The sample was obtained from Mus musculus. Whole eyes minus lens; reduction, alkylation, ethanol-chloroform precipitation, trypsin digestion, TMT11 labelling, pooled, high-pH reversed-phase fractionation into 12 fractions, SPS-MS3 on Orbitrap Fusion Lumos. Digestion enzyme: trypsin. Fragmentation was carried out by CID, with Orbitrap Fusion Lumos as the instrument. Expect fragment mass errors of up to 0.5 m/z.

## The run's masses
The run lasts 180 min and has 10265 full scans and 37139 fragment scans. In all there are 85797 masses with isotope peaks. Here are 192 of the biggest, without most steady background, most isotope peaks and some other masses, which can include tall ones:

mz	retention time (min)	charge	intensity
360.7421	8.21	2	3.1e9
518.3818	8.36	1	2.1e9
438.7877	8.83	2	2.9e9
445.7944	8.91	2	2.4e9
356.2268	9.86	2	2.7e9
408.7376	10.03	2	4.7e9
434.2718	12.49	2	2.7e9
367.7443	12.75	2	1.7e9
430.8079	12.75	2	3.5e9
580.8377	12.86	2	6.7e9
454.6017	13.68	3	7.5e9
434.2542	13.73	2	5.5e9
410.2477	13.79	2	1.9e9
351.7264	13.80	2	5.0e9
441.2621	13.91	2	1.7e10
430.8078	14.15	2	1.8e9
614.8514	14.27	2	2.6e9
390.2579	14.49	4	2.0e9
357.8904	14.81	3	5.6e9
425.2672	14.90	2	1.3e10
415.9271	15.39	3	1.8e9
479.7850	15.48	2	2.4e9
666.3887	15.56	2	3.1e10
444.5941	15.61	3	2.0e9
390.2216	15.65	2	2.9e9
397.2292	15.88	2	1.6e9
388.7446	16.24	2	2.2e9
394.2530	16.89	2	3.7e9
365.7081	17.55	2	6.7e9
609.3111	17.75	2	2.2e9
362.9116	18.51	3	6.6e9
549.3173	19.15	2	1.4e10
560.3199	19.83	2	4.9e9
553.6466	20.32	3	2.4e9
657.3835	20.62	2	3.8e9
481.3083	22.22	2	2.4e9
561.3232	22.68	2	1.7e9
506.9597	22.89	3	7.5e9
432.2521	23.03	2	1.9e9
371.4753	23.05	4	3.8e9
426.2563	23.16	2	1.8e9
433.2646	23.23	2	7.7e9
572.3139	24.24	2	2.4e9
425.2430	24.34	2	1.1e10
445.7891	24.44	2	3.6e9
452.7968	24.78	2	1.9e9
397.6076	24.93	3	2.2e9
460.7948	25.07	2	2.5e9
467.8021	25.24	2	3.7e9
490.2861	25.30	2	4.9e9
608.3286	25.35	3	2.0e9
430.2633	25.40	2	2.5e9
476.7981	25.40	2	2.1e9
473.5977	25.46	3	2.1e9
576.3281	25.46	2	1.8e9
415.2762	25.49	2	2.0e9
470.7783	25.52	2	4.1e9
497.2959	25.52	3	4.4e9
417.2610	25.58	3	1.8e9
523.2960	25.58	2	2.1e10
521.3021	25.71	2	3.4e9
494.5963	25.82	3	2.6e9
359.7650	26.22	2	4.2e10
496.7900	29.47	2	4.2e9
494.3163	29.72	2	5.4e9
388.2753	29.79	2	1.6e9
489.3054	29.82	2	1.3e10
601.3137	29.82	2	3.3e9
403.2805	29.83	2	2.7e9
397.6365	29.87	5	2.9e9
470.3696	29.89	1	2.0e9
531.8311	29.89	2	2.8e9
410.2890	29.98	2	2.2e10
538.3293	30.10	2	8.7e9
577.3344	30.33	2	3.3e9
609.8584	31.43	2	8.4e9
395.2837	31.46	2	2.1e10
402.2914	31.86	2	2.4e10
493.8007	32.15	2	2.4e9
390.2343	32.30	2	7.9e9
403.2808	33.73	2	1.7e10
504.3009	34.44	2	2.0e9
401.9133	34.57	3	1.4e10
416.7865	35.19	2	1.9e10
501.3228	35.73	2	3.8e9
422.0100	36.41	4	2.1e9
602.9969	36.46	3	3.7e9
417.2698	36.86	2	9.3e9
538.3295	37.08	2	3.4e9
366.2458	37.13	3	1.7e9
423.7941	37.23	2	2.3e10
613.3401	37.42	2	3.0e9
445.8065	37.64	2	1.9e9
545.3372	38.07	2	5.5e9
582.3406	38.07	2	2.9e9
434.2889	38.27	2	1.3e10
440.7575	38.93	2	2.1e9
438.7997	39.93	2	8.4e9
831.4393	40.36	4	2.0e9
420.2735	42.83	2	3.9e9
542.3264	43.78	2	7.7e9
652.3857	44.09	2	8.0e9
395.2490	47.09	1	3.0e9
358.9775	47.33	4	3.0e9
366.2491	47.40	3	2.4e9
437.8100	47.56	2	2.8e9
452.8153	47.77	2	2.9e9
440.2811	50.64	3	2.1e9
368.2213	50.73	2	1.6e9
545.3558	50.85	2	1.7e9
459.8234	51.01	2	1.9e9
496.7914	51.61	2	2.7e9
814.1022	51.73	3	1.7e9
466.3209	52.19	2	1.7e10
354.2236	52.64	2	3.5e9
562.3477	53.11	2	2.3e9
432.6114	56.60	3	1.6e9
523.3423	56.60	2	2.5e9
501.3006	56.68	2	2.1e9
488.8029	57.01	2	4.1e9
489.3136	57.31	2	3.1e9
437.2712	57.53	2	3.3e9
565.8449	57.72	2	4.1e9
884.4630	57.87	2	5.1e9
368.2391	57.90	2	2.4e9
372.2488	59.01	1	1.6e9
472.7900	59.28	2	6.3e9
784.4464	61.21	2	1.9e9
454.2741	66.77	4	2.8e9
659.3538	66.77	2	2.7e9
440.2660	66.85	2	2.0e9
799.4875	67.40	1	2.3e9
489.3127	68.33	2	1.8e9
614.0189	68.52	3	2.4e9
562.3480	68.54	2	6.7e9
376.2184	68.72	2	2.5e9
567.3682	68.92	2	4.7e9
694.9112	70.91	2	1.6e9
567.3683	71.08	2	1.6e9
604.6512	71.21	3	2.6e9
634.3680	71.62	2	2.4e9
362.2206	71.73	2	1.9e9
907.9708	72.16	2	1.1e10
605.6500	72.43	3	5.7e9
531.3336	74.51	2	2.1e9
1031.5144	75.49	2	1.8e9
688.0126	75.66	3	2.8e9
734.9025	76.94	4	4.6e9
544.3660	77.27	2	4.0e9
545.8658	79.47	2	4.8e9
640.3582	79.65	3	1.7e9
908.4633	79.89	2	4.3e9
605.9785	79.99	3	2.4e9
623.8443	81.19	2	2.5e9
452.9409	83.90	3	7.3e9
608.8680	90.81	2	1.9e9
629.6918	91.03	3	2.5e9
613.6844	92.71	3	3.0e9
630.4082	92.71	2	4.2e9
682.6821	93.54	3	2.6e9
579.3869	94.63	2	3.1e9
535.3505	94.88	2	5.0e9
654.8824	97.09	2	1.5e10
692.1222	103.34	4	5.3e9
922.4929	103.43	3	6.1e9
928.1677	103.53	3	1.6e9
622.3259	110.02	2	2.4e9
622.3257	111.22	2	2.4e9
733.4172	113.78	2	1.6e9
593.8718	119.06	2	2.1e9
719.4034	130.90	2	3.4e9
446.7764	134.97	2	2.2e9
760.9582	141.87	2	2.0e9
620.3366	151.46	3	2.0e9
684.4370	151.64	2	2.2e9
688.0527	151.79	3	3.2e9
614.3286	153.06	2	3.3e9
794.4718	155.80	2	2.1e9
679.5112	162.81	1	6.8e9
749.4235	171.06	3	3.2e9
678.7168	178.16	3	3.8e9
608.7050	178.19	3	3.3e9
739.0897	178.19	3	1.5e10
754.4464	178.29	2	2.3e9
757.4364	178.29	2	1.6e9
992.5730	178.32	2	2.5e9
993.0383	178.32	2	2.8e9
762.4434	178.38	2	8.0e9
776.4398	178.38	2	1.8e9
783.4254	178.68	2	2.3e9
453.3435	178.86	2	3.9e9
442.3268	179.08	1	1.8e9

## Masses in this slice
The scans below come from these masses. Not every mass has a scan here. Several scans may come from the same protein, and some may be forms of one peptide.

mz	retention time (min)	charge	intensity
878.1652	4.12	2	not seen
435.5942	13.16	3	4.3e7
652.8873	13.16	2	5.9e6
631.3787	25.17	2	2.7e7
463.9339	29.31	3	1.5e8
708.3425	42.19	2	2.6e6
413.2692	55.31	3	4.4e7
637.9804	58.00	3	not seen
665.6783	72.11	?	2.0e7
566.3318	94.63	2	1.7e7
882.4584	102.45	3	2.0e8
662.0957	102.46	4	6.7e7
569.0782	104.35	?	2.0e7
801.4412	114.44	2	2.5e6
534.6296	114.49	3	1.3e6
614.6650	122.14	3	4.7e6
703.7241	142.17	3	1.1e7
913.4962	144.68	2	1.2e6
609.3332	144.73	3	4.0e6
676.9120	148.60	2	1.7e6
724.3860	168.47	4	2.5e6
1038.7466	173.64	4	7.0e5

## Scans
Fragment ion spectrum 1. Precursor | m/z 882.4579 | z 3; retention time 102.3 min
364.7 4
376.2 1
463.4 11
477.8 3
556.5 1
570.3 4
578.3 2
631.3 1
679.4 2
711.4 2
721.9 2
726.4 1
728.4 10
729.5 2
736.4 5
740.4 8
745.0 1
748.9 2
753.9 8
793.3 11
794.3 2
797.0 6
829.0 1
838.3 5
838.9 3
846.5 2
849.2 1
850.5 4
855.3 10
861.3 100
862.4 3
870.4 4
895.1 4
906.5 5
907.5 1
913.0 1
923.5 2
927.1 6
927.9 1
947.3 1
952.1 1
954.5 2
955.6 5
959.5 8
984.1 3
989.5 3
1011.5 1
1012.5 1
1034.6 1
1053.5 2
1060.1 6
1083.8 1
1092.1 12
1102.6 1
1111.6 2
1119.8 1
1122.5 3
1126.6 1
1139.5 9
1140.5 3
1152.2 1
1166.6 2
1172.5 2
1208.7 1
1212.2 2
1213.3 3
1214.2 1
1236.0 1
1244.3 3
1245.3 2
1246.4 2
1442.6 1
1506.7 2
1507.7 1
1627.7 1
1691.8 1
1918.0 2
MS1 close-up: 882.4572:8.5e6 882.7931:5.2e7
Fragment assignments: [(364.7, "b4++"), (463.4, "y2"), (477.8, "b6++"), (570.3, "b8++"), (578.3, "y3"), (679.4, "y4"), (728.4, "b4"), (729.5, "b4 M+1"), (736.4, "y5"), (740.4, "b12++"), (753.9, "y13++"), (793.3, "y6"), (794.3, "y6 M+1"), (797.0, "b13++"), (846.5, "y15++"), (861.3, "b14-H2O++"), (870.4, "b14++"), (906.5, "y7"), (907.5, "y7 M+1"), (927.1, "b15++"), (954.5, "b6"), (955.6, "b16++"), (959.5, "y17++"), (984.1, "b17++"), (1011.5, "b7"), (1053.5, "y8"), (1092.1, "b19++"), (1122.5, "b8-NH3"), (1139.5, "b8"), (1140.5, "b8 M+1"), (1166.6, "y9"), (1506.7, "y13"), (1507.7, "y13 M+1"), (1918.0, "y17")]
ID: (tmt)-LNRDPEGQPGGELM(ox)LGGTDSK(tmt) - 0.99

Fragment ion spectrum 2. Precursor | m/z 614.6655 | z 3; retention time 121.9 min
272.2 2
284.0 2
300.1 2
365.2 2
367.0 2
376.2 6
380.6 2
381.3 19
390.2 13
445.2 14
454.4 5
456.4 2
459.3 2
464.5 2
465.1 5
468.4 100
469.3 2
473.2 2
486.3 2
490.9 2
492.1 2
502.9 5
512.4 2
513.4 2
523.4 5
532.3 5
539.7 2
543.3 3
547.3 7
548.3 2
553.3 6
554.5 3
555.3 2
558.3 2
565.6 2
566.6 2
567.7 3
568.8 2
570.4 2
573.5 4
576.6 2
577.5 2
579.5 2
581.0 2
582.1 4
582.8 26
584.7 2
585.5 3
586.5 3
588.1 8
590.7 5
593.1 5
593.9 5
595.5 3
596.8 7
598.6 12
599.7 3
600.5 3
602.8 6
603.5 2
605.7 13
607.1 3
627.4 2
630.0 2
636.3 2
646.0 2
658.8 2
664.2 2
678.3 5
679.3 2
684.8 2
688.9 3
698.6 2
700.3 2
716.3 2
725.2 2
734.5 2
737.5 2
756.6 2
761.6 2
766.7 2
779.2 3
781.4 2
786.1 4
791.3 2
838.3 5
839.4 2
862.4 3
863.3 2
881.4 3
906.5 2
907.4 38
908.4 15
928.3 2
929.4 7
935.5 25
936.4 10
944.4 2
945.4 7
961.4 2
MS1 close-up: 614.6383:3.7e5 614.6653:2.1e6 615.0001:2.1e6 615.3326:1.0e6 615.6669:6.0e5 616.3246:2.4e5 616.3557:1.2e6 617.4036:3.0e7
Fragment assignments: [(272.2, "y2"), (390.2, "b5++"), (468.4, "y9++"), (532.3, "y10++"), (547.3, "b3"), (548.3, "b3 M+1"), (553.3, "y5"), (554.5, "y5 M+1"), (582.8, "y11++"), (678.3, "b4"), (679.3, "b4 M+1"), (907.4, "b6"), (908.4, "b6 M+1"), (935.5, "y9"), (936.4, "y9 M+1")]
ID: (tmt)-VAM(ox)MTQPPSTPALPR - 0.90; else (tmt)-VAMM(ox)TQPPSTPALPR - 0.10
Localization is not certain.

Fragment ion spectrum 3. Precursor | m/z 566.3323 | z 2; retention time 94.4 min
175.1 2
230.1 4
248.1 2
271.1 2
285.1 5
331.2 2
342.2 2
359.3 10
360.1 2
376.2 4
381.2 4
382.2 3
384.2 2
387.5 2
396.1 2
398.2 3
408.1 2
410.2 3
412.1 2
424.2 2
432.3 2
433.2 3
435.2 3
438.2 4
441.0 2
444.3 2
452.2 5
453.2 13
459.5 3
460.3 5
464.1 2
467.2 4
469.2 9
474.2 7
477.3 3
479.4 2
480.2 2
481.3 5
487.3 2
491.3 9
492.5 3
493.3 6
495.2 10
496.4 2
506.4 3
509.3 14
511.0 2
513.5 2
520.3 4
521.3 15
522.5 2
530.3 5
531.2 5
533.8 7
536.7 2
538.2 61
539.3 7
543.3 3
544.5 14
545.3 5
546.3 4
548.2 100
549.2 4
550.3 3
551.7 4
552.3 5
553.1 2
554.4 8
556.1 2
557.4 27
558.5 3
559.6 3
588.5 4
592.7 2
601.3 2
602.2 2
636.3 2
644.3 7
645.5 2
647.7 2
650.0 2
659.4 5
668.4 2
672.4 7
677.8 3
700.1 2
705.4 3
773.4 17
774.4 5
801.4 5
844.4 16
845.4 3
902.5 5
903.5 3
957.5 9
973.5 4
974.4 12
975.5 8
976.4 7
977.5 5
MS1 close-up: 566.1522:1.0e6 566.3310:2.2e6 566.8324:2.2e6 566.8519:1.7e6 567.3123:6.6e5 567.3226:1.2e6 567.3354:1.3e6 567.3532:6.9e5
Fragment assignments: [(175.1, "y1"), (331.2, "b1"), (342.2, "y3-NH3"), (359.3, "y3"), (360.1, "y3 M+1"), (460.3, "b2"), (531.2, "b3"), (557.4, "precursor-H2O++"), (601.3, "y5"), (644.3, "b4"), (672.4, "y6"), (773.4, "b5"), (774.4, "b5 M+1"), (801.4, "y7"), (844.4, "b6"), (845.4, "b6 M+1"), (957.5, "b7")]
ID: (tmt)-TEALEALR - 0.90

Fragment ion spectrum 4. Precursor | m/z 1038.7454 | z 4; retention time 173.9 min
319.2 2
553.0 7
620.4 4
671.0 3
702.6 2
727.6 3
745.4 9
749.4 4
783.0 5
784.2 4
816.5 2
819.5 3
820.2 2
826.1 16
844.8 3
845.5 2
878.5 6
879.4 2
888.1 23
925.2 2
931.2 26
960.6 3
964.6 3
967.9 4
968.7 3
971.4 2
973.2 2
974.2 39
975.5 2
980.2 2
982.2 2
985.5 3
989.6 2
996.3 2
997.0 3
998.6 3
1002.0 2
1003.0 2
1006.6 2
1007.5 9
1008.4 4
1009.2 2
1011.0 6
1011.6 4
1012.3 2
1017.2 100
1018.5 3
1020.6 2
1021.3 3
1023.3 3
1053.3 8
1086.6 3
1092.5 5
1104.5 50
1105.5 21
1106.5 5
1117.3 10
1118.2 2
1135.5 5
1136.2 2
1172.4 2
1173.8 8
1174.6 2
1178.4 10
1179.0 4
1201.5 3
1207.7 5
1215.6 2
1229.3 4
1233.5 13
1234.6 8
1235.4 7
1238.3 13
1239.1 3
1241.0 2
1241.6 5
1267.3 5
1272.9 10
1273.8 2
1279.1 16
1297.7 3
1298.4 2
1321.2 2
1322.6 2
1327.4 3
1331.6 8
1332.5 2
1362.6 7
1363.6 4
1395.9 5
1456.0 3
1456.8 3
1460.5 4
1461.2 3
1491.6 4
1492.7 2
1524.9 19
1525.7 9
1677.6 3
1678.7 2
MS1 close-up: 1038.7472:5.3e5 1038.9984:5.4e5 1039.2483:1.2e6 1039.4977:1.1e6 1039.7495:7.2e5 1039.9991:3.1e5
Fragment assignments: [(319.2, "y3"), (620.4, "y6"), (745.4, "b17+++"), (749.4, "y7"), (826.1, "b19+++"), (878.5, "y8"), (879.4, "y8 M+1"), (888.1, "b13++ or b21+++"), (931.2, "b22+++"), (974.2, "b23+++"), (1007.5, "y9"), (1008.4, "y9 M+1"), (1017.2, "b24+++"), (1104.5, "y10"), (1105.5, "y10 M+1"), (1117.3, "b17++"), (1173.8, "b18++"), (1178.4, "b28+++"), (1215.6, "y11-H2O"), (1233.5, "y11"), (1234.6, "y11 M+1"), (1238.3, "b19++"), (1279.1, "b31+++"), (1362.6, "y12"), (1363.6, "y12 M+1"), (1395.9, "b22++"), (1460.5, "b23++"), (1491.6, "y13"), (1492.7, "y13 M+1"), (1524.9, "b24++"), (1677.6, "y15"), (1678.7, "y15 M+1")]
ID: (tmt)-QELVNFHQDLLAHC(cam)GIQLEGEEEEPEEESTLGSR - 0.99

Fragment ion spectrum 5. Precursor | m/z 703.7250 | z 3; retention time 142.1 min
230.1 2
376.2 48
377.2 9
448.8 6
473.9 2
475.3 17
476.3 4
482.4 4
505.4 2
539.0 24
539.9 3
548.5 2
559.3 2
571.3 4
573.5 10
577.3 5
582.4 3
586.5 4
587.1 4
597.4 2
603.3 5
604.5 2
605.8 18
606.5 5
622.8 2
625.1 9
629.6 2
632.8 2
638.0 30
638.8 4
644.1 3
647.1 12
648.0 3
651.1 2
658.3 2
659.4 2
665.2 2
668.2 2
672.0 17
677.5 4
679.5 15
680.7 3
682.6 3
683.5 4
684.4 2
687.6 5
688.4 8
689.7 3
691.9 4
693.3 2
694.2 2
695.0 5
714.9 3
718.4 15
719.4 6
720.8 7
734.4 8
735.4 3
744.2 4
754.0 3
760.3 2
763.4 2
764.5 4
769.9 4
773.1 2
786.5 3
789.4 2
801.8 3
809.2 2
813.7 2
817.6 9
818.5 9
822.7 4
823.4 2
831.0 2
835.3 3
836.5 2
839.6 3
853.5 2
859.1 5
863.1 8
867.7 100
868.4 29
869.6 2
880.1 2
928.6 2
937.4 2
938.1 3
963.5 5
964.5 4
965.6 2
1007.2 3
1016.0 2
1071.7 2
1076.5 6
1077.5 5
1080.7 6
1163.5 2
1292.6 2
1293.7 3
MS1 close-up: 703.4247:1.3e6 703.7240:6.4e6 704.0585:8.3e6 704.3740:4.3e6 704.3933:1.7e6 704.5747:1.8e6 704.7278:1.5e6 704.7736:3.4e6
Fragment assignments: [(376.2, "y1"), (377.2, "y1 M+1"), (475.3, "y2"), (476.3, "y2 M+1"), (539.0, "b7++"), (571.3, "b3"), (573.5, "b8-H2O++"), (603.3, "y3"), (604.5, "y3 M+1"), (638.0, "y9++ or b9-H2O++"), (647.1, "b9++"), (679.5, "y10-H2O++"), (718.4, "y4"), (719.4, "y4 M+1"), (734.4, "b4"), (735.4, "b4 M+1"), (769.9, "y11++"), (817.6, "y5"), (867.7, "b13++"), (963.5, "b6"), (1076.5, "b7"), (1077.5, "b7 M+1"), (1163.5, "b8"), (1292.6, "b9")]
ID: (tmt)-NQVYTQLSEVDQVK(tmt) - 0.99

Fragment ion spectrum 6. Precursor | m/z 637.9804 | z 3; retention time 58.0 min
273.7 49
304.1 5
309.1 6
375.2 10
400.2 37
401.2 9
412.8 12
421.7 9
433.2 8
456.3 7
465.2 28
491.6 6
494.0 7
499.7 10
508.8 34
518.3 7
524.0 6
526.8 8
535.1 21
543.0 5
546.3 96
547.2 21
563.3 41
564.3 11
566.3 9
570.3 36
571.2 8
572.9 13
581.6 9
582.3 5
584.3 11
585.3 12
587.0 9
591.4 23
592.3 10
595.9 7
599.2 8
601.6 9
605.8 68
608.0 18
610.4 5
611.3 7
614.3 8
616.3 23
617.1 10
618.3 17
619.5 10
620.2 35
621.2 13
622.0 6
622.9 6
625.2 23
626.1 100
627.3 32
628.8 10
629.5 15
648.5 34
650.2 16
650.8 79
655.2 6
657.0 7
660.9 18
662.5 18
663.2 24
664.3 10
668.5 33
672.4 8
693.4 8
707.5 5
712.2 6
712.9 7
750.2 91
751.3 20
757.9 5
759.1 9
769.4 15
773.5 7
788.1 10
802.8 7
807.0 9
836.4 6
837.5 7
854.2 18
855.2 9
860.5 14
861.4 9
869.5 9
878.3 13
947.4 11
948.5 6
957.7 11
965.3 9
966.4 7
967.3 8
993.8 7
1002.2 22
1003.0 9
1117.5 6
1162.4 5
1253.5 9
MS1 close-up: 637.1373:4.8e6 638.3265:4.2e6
Fragment assignments: [(304.1, "y2"), (375.2, "y3"), (508.8, "b8-H2O++"), (526.8, "y9++"), (535.1, "y4"), (570.3, "y10++"), (572.9, "b9-H2O++"), (585.3, "b3"), (625.2, "b10++"), (663.2, "y5"), (672.4, "b4"), (750.2, "y6"), (751.3, "y6 M+1"), (769.4, "b12++"), (773.5, "b5"), (860.5, "b6"), (861.4, "b6 M+1"), (869.5, "b14++"), (878.3, "y7"), (947.4, "b7"), (948.5, "b7 M+1"), (965.3, "y8"), (966.4, "y8 M+1"), (1162.4, "b9")]
ID: (tmt)-ELLSTSSSQSQC(cam)AER - 0.99

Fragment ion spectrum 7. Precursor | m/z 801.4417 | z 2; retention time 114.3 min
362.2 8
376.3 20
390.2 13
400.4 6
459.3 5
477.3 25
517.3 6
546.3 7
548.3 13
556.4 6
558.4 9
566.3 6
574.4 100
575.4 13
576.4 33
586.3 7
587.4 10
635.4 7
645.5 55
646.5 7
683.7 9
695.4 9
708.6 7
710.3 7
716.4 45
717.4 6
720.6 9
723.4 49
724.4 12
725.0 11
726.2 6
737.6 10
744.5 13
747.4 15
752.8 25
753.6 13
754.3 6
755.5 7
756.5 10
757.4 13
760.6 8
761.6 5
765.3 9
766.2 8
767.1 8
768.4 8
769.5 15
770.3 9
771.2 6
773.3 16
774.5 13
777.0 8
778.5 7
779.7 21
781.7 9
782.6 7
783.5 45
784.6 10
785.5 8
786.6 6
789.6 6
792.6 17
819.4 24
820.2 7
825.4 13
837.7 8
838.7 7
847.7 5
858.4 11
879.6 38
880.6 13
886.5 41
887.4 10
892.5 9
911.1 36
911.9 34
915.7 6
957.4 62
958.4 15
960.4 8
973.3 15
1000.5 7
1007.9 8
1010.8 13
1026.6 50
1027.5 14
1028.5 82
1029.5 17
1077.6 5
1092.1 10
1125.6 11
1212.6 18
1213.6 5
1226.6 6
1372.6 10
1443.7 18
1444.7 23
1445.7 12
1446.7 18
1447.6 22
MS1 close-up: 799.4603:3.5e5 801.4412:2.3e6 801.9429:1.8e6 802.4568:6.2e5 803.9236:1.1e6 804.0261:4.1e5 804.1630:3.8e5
Fragment assignments: [(362.2, "a1"), (376.3, "y1"), (390.2, "b1"), (459.3, "b2-H2O"), (477.3, "b2 or y2"), (548.3, "a3"), (556.4, "y3-H2O"), (558.4, "b3-H2O"), (574.4, "y3"), (575.4, "y3 M+1"), (576.4, "b3"), (645.5, "y4"), (646.5, "y4 M+1"), (695.4, "a4"), (716.4, "y5"), (717.4, "y5 M+1"), (723.4, "b4"), (724.4, "b4 M+1"), (792.6, "precursor-H2O++"), (858.4, "a5"), (879.6, "y6"), (880.6, "y6 M+1"), (886.5, "b5"), (887.4, "b5 M+1"), (957.4, "b6"), (958.4, "b6 M+1"), (1026.6, "y7"), (1027.5, "y7 M+1"), (1028.5, "b7"), (1029.5, "b7 M+1"), (1125.6, "b8 or y8"), (1212.6, "y9"), (1213.6, "y9 M+1"), (1226.6, "b9")]
ID: (tmt)-C(cam)SVFYAAPTK(tmt) - 0.99

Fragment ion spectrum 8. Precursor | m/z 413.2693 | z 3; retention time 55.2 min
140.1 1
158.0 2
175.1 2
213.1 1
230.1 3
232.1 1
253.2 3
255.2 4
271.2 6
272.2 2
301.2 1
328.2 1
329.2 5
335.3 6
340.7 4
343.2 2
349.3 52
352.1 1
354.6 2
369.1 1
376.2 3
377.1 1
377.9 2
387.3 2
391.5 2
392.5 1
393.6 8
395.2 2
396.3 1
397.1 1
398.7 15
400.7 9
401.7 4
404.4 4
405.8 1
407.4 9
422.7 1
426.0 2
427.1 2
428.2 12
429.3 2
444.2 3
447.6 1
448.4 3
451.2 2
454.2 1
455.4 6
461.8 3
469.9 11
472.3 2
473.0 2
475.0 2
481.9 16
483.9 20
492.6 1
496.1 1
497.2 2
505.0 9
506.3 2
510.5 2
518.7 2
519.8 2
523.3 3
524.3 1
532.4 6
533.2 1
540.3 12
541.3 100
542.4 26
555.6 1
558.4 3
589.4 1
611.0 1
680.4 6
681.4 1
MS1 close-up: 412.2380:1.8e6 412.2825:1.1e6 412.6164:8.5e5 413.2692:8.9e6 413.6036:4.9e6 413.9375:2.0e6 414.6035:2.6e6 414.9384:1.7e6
Fragment assignments: [(175.1, "y1"), (255.2, "y2-NH3"), (329.2, "b1"), (343.2, "y3"), (349.3, "y6++ or b4++"), (407.4, "precursor-H2O+++"), (428.2, "b2"), (429.3, "b2 M+1"), (444.2, "y4"), (448.4, "b6++"), (455.4, "y8++"), (483.9, "b7++"), (532.4, "b8++"), (541.3, "y5"), (542.4, "y5 M+1")]
ID: (tmt)-VVLRPTAPR - 0.99

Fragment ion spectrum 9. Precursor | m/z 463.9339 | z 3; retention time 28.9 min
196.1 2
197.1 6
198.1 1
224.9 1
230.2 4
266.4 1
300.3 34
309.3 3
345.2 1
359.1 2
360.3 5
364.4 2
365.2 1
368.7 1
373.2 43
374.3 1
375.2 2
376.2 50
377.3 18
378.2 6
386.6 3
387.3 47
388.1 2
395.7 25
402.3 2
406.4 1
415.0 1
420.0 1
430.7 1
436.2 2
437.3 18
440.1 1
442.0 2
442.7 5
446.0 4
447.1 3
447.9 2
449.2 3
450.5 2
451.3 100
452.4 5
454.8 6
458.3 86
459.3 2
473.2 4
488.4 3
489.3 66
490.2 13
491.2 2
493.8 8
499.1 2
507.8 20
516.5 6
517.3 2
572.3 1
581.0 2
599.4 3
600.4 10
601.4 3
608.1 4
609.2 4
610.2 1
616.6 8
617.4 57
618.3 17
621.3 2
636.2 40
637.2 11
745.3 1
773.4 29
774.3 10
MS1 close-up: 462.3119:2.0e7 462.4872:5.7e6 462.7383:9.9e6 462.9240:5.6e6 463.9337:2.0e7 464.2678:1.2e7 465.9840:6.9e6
Fragment assignments: [(309.3, "y3++"), (376.2, "y1"), (377.3, "y1 M+1"), (387.3, "b4++"), (451.3, "b5++"), (473.2, "b2"), (489.3, "y2"), (490.2, "y2 M+1"), (507.8, "b6++"), (599.4, "y3-H2O"), (600.4, "y3-NH3"), (601.4, "y3-NH3 M+1"), (617.4, "y3"), (636.2, "b3"), (637.2, "b3 M+1"), (773.4, "b4"), (774.3, "b4 M+1")]
ID: (tmt)-ENYHQIK(tmt) - 0.90; else (ac)-M(ox)WLQQRLK(tmt) - 0.05
The evidence is split between these peptides.

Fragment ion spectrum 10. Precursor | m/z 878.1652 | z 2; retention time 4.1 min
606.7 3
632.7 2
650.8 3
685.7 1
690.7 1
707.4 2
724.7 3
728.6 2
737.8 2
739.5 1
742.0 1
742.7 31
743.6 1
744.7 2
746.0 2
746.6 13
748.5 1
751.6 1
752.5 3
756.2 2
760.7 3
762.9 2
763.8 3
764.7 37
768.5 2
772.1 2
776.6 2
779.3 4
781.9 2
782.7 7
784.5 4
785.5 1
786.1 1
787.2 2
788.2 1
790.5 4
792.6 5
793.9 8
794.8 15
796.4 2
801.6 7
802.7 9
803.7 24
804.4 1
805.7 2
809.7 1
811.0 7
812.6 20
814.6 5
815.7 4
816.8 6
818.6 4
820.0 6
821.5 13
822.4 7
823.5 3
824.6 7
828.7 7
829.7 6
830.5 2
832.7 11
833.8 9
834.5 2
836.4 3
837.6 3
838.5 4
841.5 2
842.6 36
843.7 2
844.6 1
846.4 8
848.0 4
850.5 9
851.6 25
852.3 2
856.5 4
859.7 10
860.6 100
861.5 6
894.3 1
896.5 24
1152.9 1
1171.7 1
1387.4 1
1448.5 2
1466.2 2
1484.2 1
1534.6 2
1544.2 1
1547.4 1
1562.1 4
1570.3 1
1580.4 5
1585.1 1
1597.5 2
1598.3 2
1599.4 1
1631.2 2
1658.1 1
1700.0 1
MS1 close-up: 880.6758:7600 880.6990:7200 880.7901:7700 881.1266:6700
Fragment assignments: no ion series assigned
ID: none found

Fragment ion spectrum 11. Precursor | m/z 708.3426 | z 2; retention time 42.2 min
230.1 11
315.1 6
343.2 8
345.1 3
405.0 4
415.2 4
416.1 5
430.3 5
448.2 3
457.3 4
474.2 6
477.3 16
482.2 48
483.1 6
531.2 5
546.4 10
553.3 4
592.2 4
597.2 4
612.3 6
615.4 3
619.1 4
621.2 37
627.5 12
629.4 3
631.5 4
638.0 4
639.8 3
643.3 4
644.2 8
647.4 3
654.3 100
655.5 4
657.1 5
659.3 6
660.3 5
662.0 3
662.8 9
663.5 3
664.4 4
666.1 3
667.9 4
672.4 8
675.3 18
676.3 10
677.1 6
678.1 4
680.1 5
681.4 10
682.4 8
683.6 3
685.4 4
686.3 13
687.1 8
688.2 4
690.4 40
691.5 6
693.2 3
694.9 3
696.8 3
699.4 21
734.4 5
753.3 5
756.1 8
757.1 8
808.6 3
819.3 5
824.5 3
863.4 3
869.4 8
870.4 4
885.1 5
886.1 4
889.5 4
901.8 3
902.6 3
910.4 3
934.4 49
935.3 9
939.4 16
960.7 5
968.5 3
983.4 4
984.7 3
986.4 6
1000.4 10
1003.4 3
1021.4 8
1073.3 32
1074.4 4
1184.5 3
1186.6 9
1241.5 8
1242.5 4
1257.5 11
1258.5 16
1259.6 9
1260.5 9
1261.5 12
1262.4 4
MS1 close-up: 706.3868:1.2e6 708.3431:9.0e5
Fragment assignments: [(315.1, "a1"), (343.2, "b1"), (430.3, "b2"), (482.2, "y4"), (483.1, "y4 M+1"), (531.2, "b3"), (597.2, "y5"), (659.3, "b4"), (699.4, "precursor-H2O++"), (757.1, "y6"), (819.3, "b5"), (934.4, "b6"), (935.3, "b6 M+1"), (986.4, "y8"), (1003.4, "b7-H2O"), (1021.4, "b7"), (1073.3, "y9"), (1074.4, "y9 M+1"), (1184.5, "b8"), (1241.5, "b9"), (1242.5, "b9 M+1")]
ID: (tmt)-LSTQC(cam)DSYGR - 0.99

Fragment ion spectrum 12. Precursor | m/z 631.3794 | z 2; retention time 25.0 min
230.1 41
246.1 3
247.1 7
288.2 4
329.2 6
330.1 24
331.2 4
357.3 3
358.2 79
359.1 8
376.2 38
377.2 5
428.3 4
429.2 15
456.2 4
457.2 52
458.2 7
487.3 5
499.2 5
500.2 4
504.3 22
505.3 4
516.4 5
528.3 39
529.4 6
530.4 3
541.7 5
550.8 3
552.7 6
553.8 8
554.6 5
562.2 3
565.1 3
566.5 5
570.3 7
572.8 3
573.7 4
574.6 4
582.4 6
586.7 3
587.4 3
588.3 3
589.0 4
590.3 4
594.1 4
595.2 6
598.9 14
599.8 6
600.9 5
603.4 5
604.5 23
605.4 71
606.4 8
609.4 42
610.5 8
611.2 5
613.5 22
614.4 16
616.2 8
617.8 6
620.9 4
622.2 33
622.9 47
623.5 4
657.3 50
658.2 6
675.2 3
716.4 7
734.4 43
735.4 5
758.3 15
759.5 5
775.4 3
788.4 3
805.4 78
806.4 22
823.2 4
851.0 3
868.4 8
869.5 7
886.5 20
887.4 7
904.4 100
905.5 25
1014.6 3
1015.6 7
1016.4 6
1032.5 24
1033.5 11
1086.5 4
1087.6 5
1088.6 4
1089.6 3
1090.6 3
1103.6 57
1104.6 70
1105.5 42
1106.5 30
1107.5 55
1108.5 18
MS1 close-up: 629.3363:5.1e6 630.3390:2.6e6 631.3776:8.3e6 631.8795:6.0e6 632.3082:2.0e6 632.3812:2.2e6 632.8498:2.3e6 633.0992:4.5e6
Fragment assignments: [(330.1, "a1"), (358.2, "b1"), (359.1, "b1 M+1"), (376.2, "y1"), (377.2, "y1 M+1"), (429.2, "a2"), (457.2, "b2"), (458.2, "b2 M+1"), (487.3, "y2-NH3"), (504.3, "y2"), (505.3, "y2 M+1"), (528.3, "b3"), (529.4, "b3 M+1"), (587.4, "y3-H2O"), (605.4, "y3"), (606.4, "y3 M+1"), (622.2, "precursor-H2O++"), (657.3, "b4"), (658.2, "b4 M+1"), (716.4, "y4-H2O"), (734.4, "y4"), (735.4, "y4 M+1"), (758.3, "b5"), (759.5, "b5 M+1"), (805.4, "y5"), (806.4, "y5 M+1"), (868.4, "b6-H2O"), (886.5, "b6"), (904.4, "y6"), (905.5, "y6 M+1")]
ID: (tmt)-QVAETQK(tmt) - 0.99

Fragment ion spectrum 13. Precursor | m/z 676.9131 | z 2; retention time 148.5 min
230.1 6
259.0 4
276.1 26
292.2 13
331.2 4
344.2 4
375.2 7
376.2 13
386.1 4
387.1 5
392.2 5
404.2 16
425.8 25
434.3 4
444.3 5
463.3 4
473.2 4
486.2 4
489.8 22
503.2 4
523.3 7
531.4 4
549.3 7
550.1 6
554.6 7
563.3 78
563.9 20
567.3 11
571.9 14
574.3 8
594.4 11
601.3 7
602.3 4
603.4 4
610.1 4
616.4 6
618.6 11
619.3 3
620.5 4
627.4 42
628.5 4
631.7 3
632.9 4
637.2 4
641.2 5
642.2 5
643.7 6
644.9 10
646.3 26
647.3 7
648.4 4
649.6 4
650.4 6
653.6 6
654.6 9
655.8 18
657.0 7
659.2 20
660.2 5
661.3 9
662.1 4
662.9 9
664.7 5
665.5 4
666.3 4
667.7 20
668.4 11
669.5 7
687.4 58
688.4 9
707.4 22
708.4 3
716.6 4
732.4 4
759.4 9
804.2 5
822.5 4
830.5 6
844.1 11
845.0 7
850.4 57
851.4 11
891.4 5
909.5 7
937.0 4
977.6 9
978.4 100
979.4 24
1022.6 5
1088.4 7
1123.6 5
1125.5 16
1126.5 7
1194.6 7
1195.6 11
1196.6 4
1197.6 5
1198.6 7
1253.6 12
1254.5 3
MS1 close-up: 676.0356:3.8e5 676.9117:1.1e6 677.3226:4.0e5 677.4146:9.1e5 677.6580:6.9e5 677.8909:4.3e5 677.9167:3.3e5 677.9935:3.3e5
Fragment assignments: [(331.2, "b1"), (376.2, "y1"), (444.3, "b2"), (523.3, "y2"), (531.4, "b3"), (594.4, "y3"), (646.3, "b4"), (647.3, "b4 M+1"), (667.7, "precursor-H2O++"), (707.4, "y4"), (708.4, "y4 M+1"), (759.4, "b5"), (822.5, "y5"), (830.5, "b6"), (891.4, "y6-H2O"), (909.5, "y6"), (977.6, "b7"), (1022.6, "y7")]
ID: (tmt)-TLSDIAFK(tmt) - 0.90

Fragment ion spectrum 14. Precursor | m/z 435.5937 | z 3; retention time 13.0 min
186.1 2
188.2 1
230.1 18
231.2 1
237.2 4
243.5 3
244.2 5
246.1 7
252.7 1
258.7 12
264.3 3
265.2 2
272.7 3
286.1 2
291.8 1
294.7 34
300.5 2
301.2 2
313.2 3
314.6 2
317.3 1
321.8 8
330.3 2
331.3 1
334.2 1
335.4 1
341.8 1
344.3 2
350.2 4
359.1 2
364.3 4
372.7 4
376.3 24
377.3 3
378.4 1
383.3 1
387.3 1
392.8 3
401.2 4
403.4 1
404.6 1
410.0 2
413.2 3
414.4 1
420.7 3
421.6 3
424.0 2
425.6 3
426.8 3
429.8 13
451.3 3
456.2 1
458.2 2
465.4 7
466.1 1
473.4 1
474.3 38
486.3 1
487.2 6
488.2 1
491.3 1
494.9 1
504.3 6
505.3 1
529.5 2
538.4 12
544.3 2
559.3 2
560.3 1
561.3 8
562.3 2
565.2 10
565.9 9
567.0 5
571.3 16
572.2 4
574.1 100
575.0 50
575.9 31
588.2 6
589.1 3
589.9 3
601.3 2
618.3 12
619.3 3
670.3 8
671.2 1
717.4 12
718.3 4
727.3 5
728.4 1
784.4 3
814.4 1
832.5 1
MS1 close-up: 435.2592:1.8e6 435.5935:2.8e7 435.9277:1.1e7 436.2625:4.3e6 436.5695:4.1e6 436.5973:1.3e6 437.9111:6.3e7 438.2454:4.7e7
Fragment assignments: [(294.7, "b3++"), (372.7, "b5++"), (376.3, "y1"), (377.3, "y1 M+1"), (401.2, "b6++"), (429.8, "precursor-H2O+++"), (504.3, "y2"), (505.3, "y2 M+1"), (544.3, "y3-NH3"), (561.3, "y3"), (562.3, "y3 M+1"), (571.3, "b3-NH3"), (572.2, "b3-NH3 M+1"), (618.3, "y4"), (619.3, "y4 M+1"), (717.4, "y5"), (718.3, "y5 M+1")]
ID: (tmt)-SRDVGGQK(tmt) - 0.99

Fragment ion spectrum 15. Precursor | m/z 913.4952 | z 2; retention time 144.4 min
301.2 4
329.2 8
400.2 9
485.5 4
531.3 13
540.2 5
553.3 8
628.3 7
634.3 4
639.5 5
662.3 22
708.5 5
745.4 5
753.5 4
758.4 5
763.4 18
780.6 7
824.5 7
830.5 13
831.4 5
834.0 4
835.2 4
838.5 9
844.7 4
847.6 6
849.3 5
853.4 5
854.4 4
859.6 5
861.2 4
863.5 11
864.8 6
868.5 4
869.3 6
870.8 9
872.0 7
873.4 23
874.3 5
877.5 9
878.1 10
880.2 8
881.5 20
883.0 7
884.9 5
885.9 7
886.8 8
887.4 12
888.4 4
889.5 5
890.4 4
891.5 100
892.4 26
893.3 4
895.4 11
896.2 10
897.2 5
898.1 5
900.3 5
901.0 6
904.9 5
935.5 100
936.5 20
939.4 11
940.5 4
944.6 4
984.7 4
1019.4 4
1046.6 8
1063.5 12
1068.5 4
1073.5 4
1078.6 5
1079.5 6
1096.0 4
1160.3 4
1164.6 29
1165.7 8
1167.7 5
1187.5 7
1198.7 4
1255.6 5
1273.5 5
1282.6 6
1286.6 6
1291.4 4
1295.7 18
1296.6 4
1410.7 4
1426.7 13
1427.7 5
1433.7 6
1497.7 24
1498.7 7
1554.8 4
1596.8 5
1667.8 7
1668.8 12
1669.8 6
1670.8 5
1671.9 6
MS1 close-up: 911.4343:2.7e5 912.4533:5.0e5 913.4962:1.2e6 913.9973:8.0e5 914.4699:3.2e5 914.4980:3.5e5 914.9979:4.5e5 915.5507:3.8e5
Compared with scan 2, this peptide measures about 16.00 Da lighter. The peaks in common include scan 2's y5 and y9. Moved by the same mass: that scan's b3 to 531.3, b4 to 662.3, b6 to 891.5.
Fragment assignments: [(301.2, "a1"), (329.2, "b1"), (400.2, "b2"), (531.3, "b3"), (553.3, "y5"), (634.3, "a4"), (662.3, "b4"), (745.4, "b5-H2O"), (763.4, "b5"), (838.5, "y8"), (863.5, "a6"), (873.4, "b6-H2O"), (874.3, "b6-H2O M+1"), (891.5, "b6"), (892.4, "b6 M+1"), (935.5, "y9"), (936.5, "y9 M+1"), (1046.6, "y10-NH3"), (1063.5, "y10"), (1068.5, "b8-NH3"), (1164.6, "y11"), (1165.7, "y11 M+1"), (1255.6, "b10-H2O"), (1273.5, "b10"), (1295.7, "y12"), (1296.6, "y12 M+1"), (1426.7, "y13"), (1427.7, "y13 M+1"), (1497.7, "y14"), (1498.7, "y14 M+1"), (1554.8, "b13")]
ID: (tmt)-VAMMTQPPSTPALPR - 0.99

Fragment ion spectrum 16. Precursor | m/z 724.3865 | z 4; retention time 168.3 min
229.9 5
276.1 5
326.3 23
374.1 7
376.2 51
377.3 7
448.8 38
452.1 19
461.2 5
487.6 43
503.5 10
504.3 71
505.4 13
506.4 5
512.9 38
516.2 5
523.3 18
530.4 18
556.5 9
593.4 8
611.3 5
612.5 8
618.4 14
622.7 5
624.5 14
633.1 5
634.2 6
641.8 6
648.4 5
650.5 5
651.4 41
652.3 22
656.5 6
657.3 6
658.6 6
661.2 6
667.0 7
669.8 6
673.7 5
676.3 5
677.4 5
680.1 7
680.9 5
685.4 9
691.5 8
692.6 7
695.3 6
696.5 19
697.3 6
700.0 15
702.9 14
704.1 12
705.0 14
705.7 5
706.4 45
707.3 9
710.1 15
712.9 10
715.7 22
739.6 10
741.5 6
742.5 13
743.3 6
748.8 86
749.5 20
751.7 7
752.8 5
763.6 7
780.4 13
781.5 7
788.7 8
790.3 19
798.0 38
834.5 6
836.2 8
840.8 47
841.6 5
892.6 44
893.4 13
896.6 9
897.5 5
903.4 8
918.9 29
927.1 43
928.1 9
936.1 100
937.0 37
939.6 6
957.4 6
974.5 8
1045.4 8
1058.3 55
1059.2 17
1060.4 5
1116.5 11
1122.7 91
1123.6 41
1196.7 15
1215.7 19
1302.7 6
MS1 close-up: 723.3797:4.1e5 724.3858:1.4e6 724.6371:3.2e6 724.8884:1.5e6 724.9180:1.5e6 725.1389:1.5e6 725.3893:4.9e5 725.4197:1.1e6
Fragment assignments: [(326.3, "y3++"), (376.2, "y1"), (377.3, "y1 M+1"), (448.8, "b6++"), (504.3, "y2"), (505.4, "y2 M+1"), (512.9, "y6++"), (530.4, "b7++"), (556.5, "y7++"), (624.5, "b14+++"), (648.4, "y9++"), (651.4, "y3"), (652.3, "y3 M+1"), (748.8, "b17+++"), (780.4, "y4"), (798.0, "b18+++"), (836.2, "b12++"), (840.8, "b19+++"), (892.6, "b13++"), (896.6, "b6"), (897.5, "b6 M+1"), (918.9, "y13++"), (927.1, "b14-H2O++ or y5"), (936.1, "b14++"), (1058.3, "b16++"), (1122.7, "b17++")]
ID: (tmt)-LHEATDYPW(kyn)RPALSPFEFQK(tmt) - 0.85

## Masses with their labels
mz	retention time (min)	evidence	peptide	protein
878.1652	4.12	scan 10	not assigned	-
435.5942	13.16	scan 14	(tmt)-SRDVGGQK(tmt)	Myh13
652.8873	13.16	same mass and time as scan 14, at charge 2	(tmt)-SRDVGGQK(tmt)	Myh13
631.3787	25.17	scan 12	(tmt)-QVAETQK(tmt)	Myh13
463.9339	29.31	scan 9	(tmt)-ENYHQIK(tmt)	-
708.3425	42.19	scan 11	(tmt)-LSTQC(cam)DSYGR	Lamc1
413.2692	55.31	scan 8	(tmt)-VVLRPTAPR	C4b
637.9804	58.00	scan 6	(tmt)-ELLSTSSSQSQC(cam)AER	Wdr91
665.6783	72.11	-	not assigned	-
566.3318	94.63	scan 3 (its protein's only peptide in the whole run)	(tmt)-TEALEALR	Golga5 (rests on one peptide)
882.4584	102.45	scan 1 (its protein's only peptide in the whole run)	(tmt)-LNRDPEGQPGGELM(ox)LGGTDSK(tmt)	Ctsd (rests on one peptide)
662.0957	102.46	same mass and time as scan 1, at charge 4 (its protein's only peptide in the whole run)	(tmt)-LNRDPEGQPGGELM(ox)LGGTDSK(tmt)	Ctsd (rests on one peptide)
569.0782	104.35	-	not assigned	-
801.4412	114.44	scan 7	(tmt)-C(cam)SVFYAAPTK(tmt)	C4b (or a close relative)
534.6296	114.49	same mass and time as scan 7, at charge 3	(tmt)-C(cam)SVFYAAPTK(tmt)	C4b (or a close relative)
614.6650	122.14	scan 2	(tmt)-VAM(ox)MTQPPSTPALPR (site uncertain)	Ryr1
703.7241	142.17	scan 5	(tmt)-NQVYTQLSEVDQVK(tmt)	Mia2
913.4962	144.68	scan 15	(tmt)-VAMMTQPPSTPALPR	Ryr1
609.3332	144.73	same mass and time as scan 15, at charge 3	(tmt)-VAMMTQPPSTPALPR	Ryr1
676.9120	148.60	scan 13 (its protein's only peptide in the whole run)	(tmt)-TLSDIAFK(tmt)	Mcf2l (rests on one peptide)
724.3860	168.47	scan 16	(tmt)-LHEATDYPW(kyn)RPALSPFEFQK(tmt)	Lamc1
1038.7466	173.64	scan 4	(tmt)-QELVNFHQDLLAHC(cam)GIQLEGEEEEPEEESTLGSR	Ryr1

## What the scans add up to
- Scans 2, 4 and 15: 2 peptides of Ryanodine receptor 1 (Ryr1, E9PZQ0). These scans cover residues 1397-1411 and 2030-2063 of its 5035 residues.
- Scans 7 and 8: 2 peptides of Complement C4-B (C4b, P01029). These scans cover residues 1236-1244 and 1560-1569 of its 1738 residues. 1 of the peptides could also come from a close relative.
- Scans 11 and 16: 2 peptides of Laminin subunit gamma-1 (Lamc1, P02468). These scans cover residues 404-413 and 625-644 of its 1607 residues.
- Scans 12 and 14: 2 peptides of Myosin, heavy polypeptide 13, skeletal muscle (Myh13, B1AR69). These scans cover residues 1639-1645 and 1928-1935 of its 1938 residues.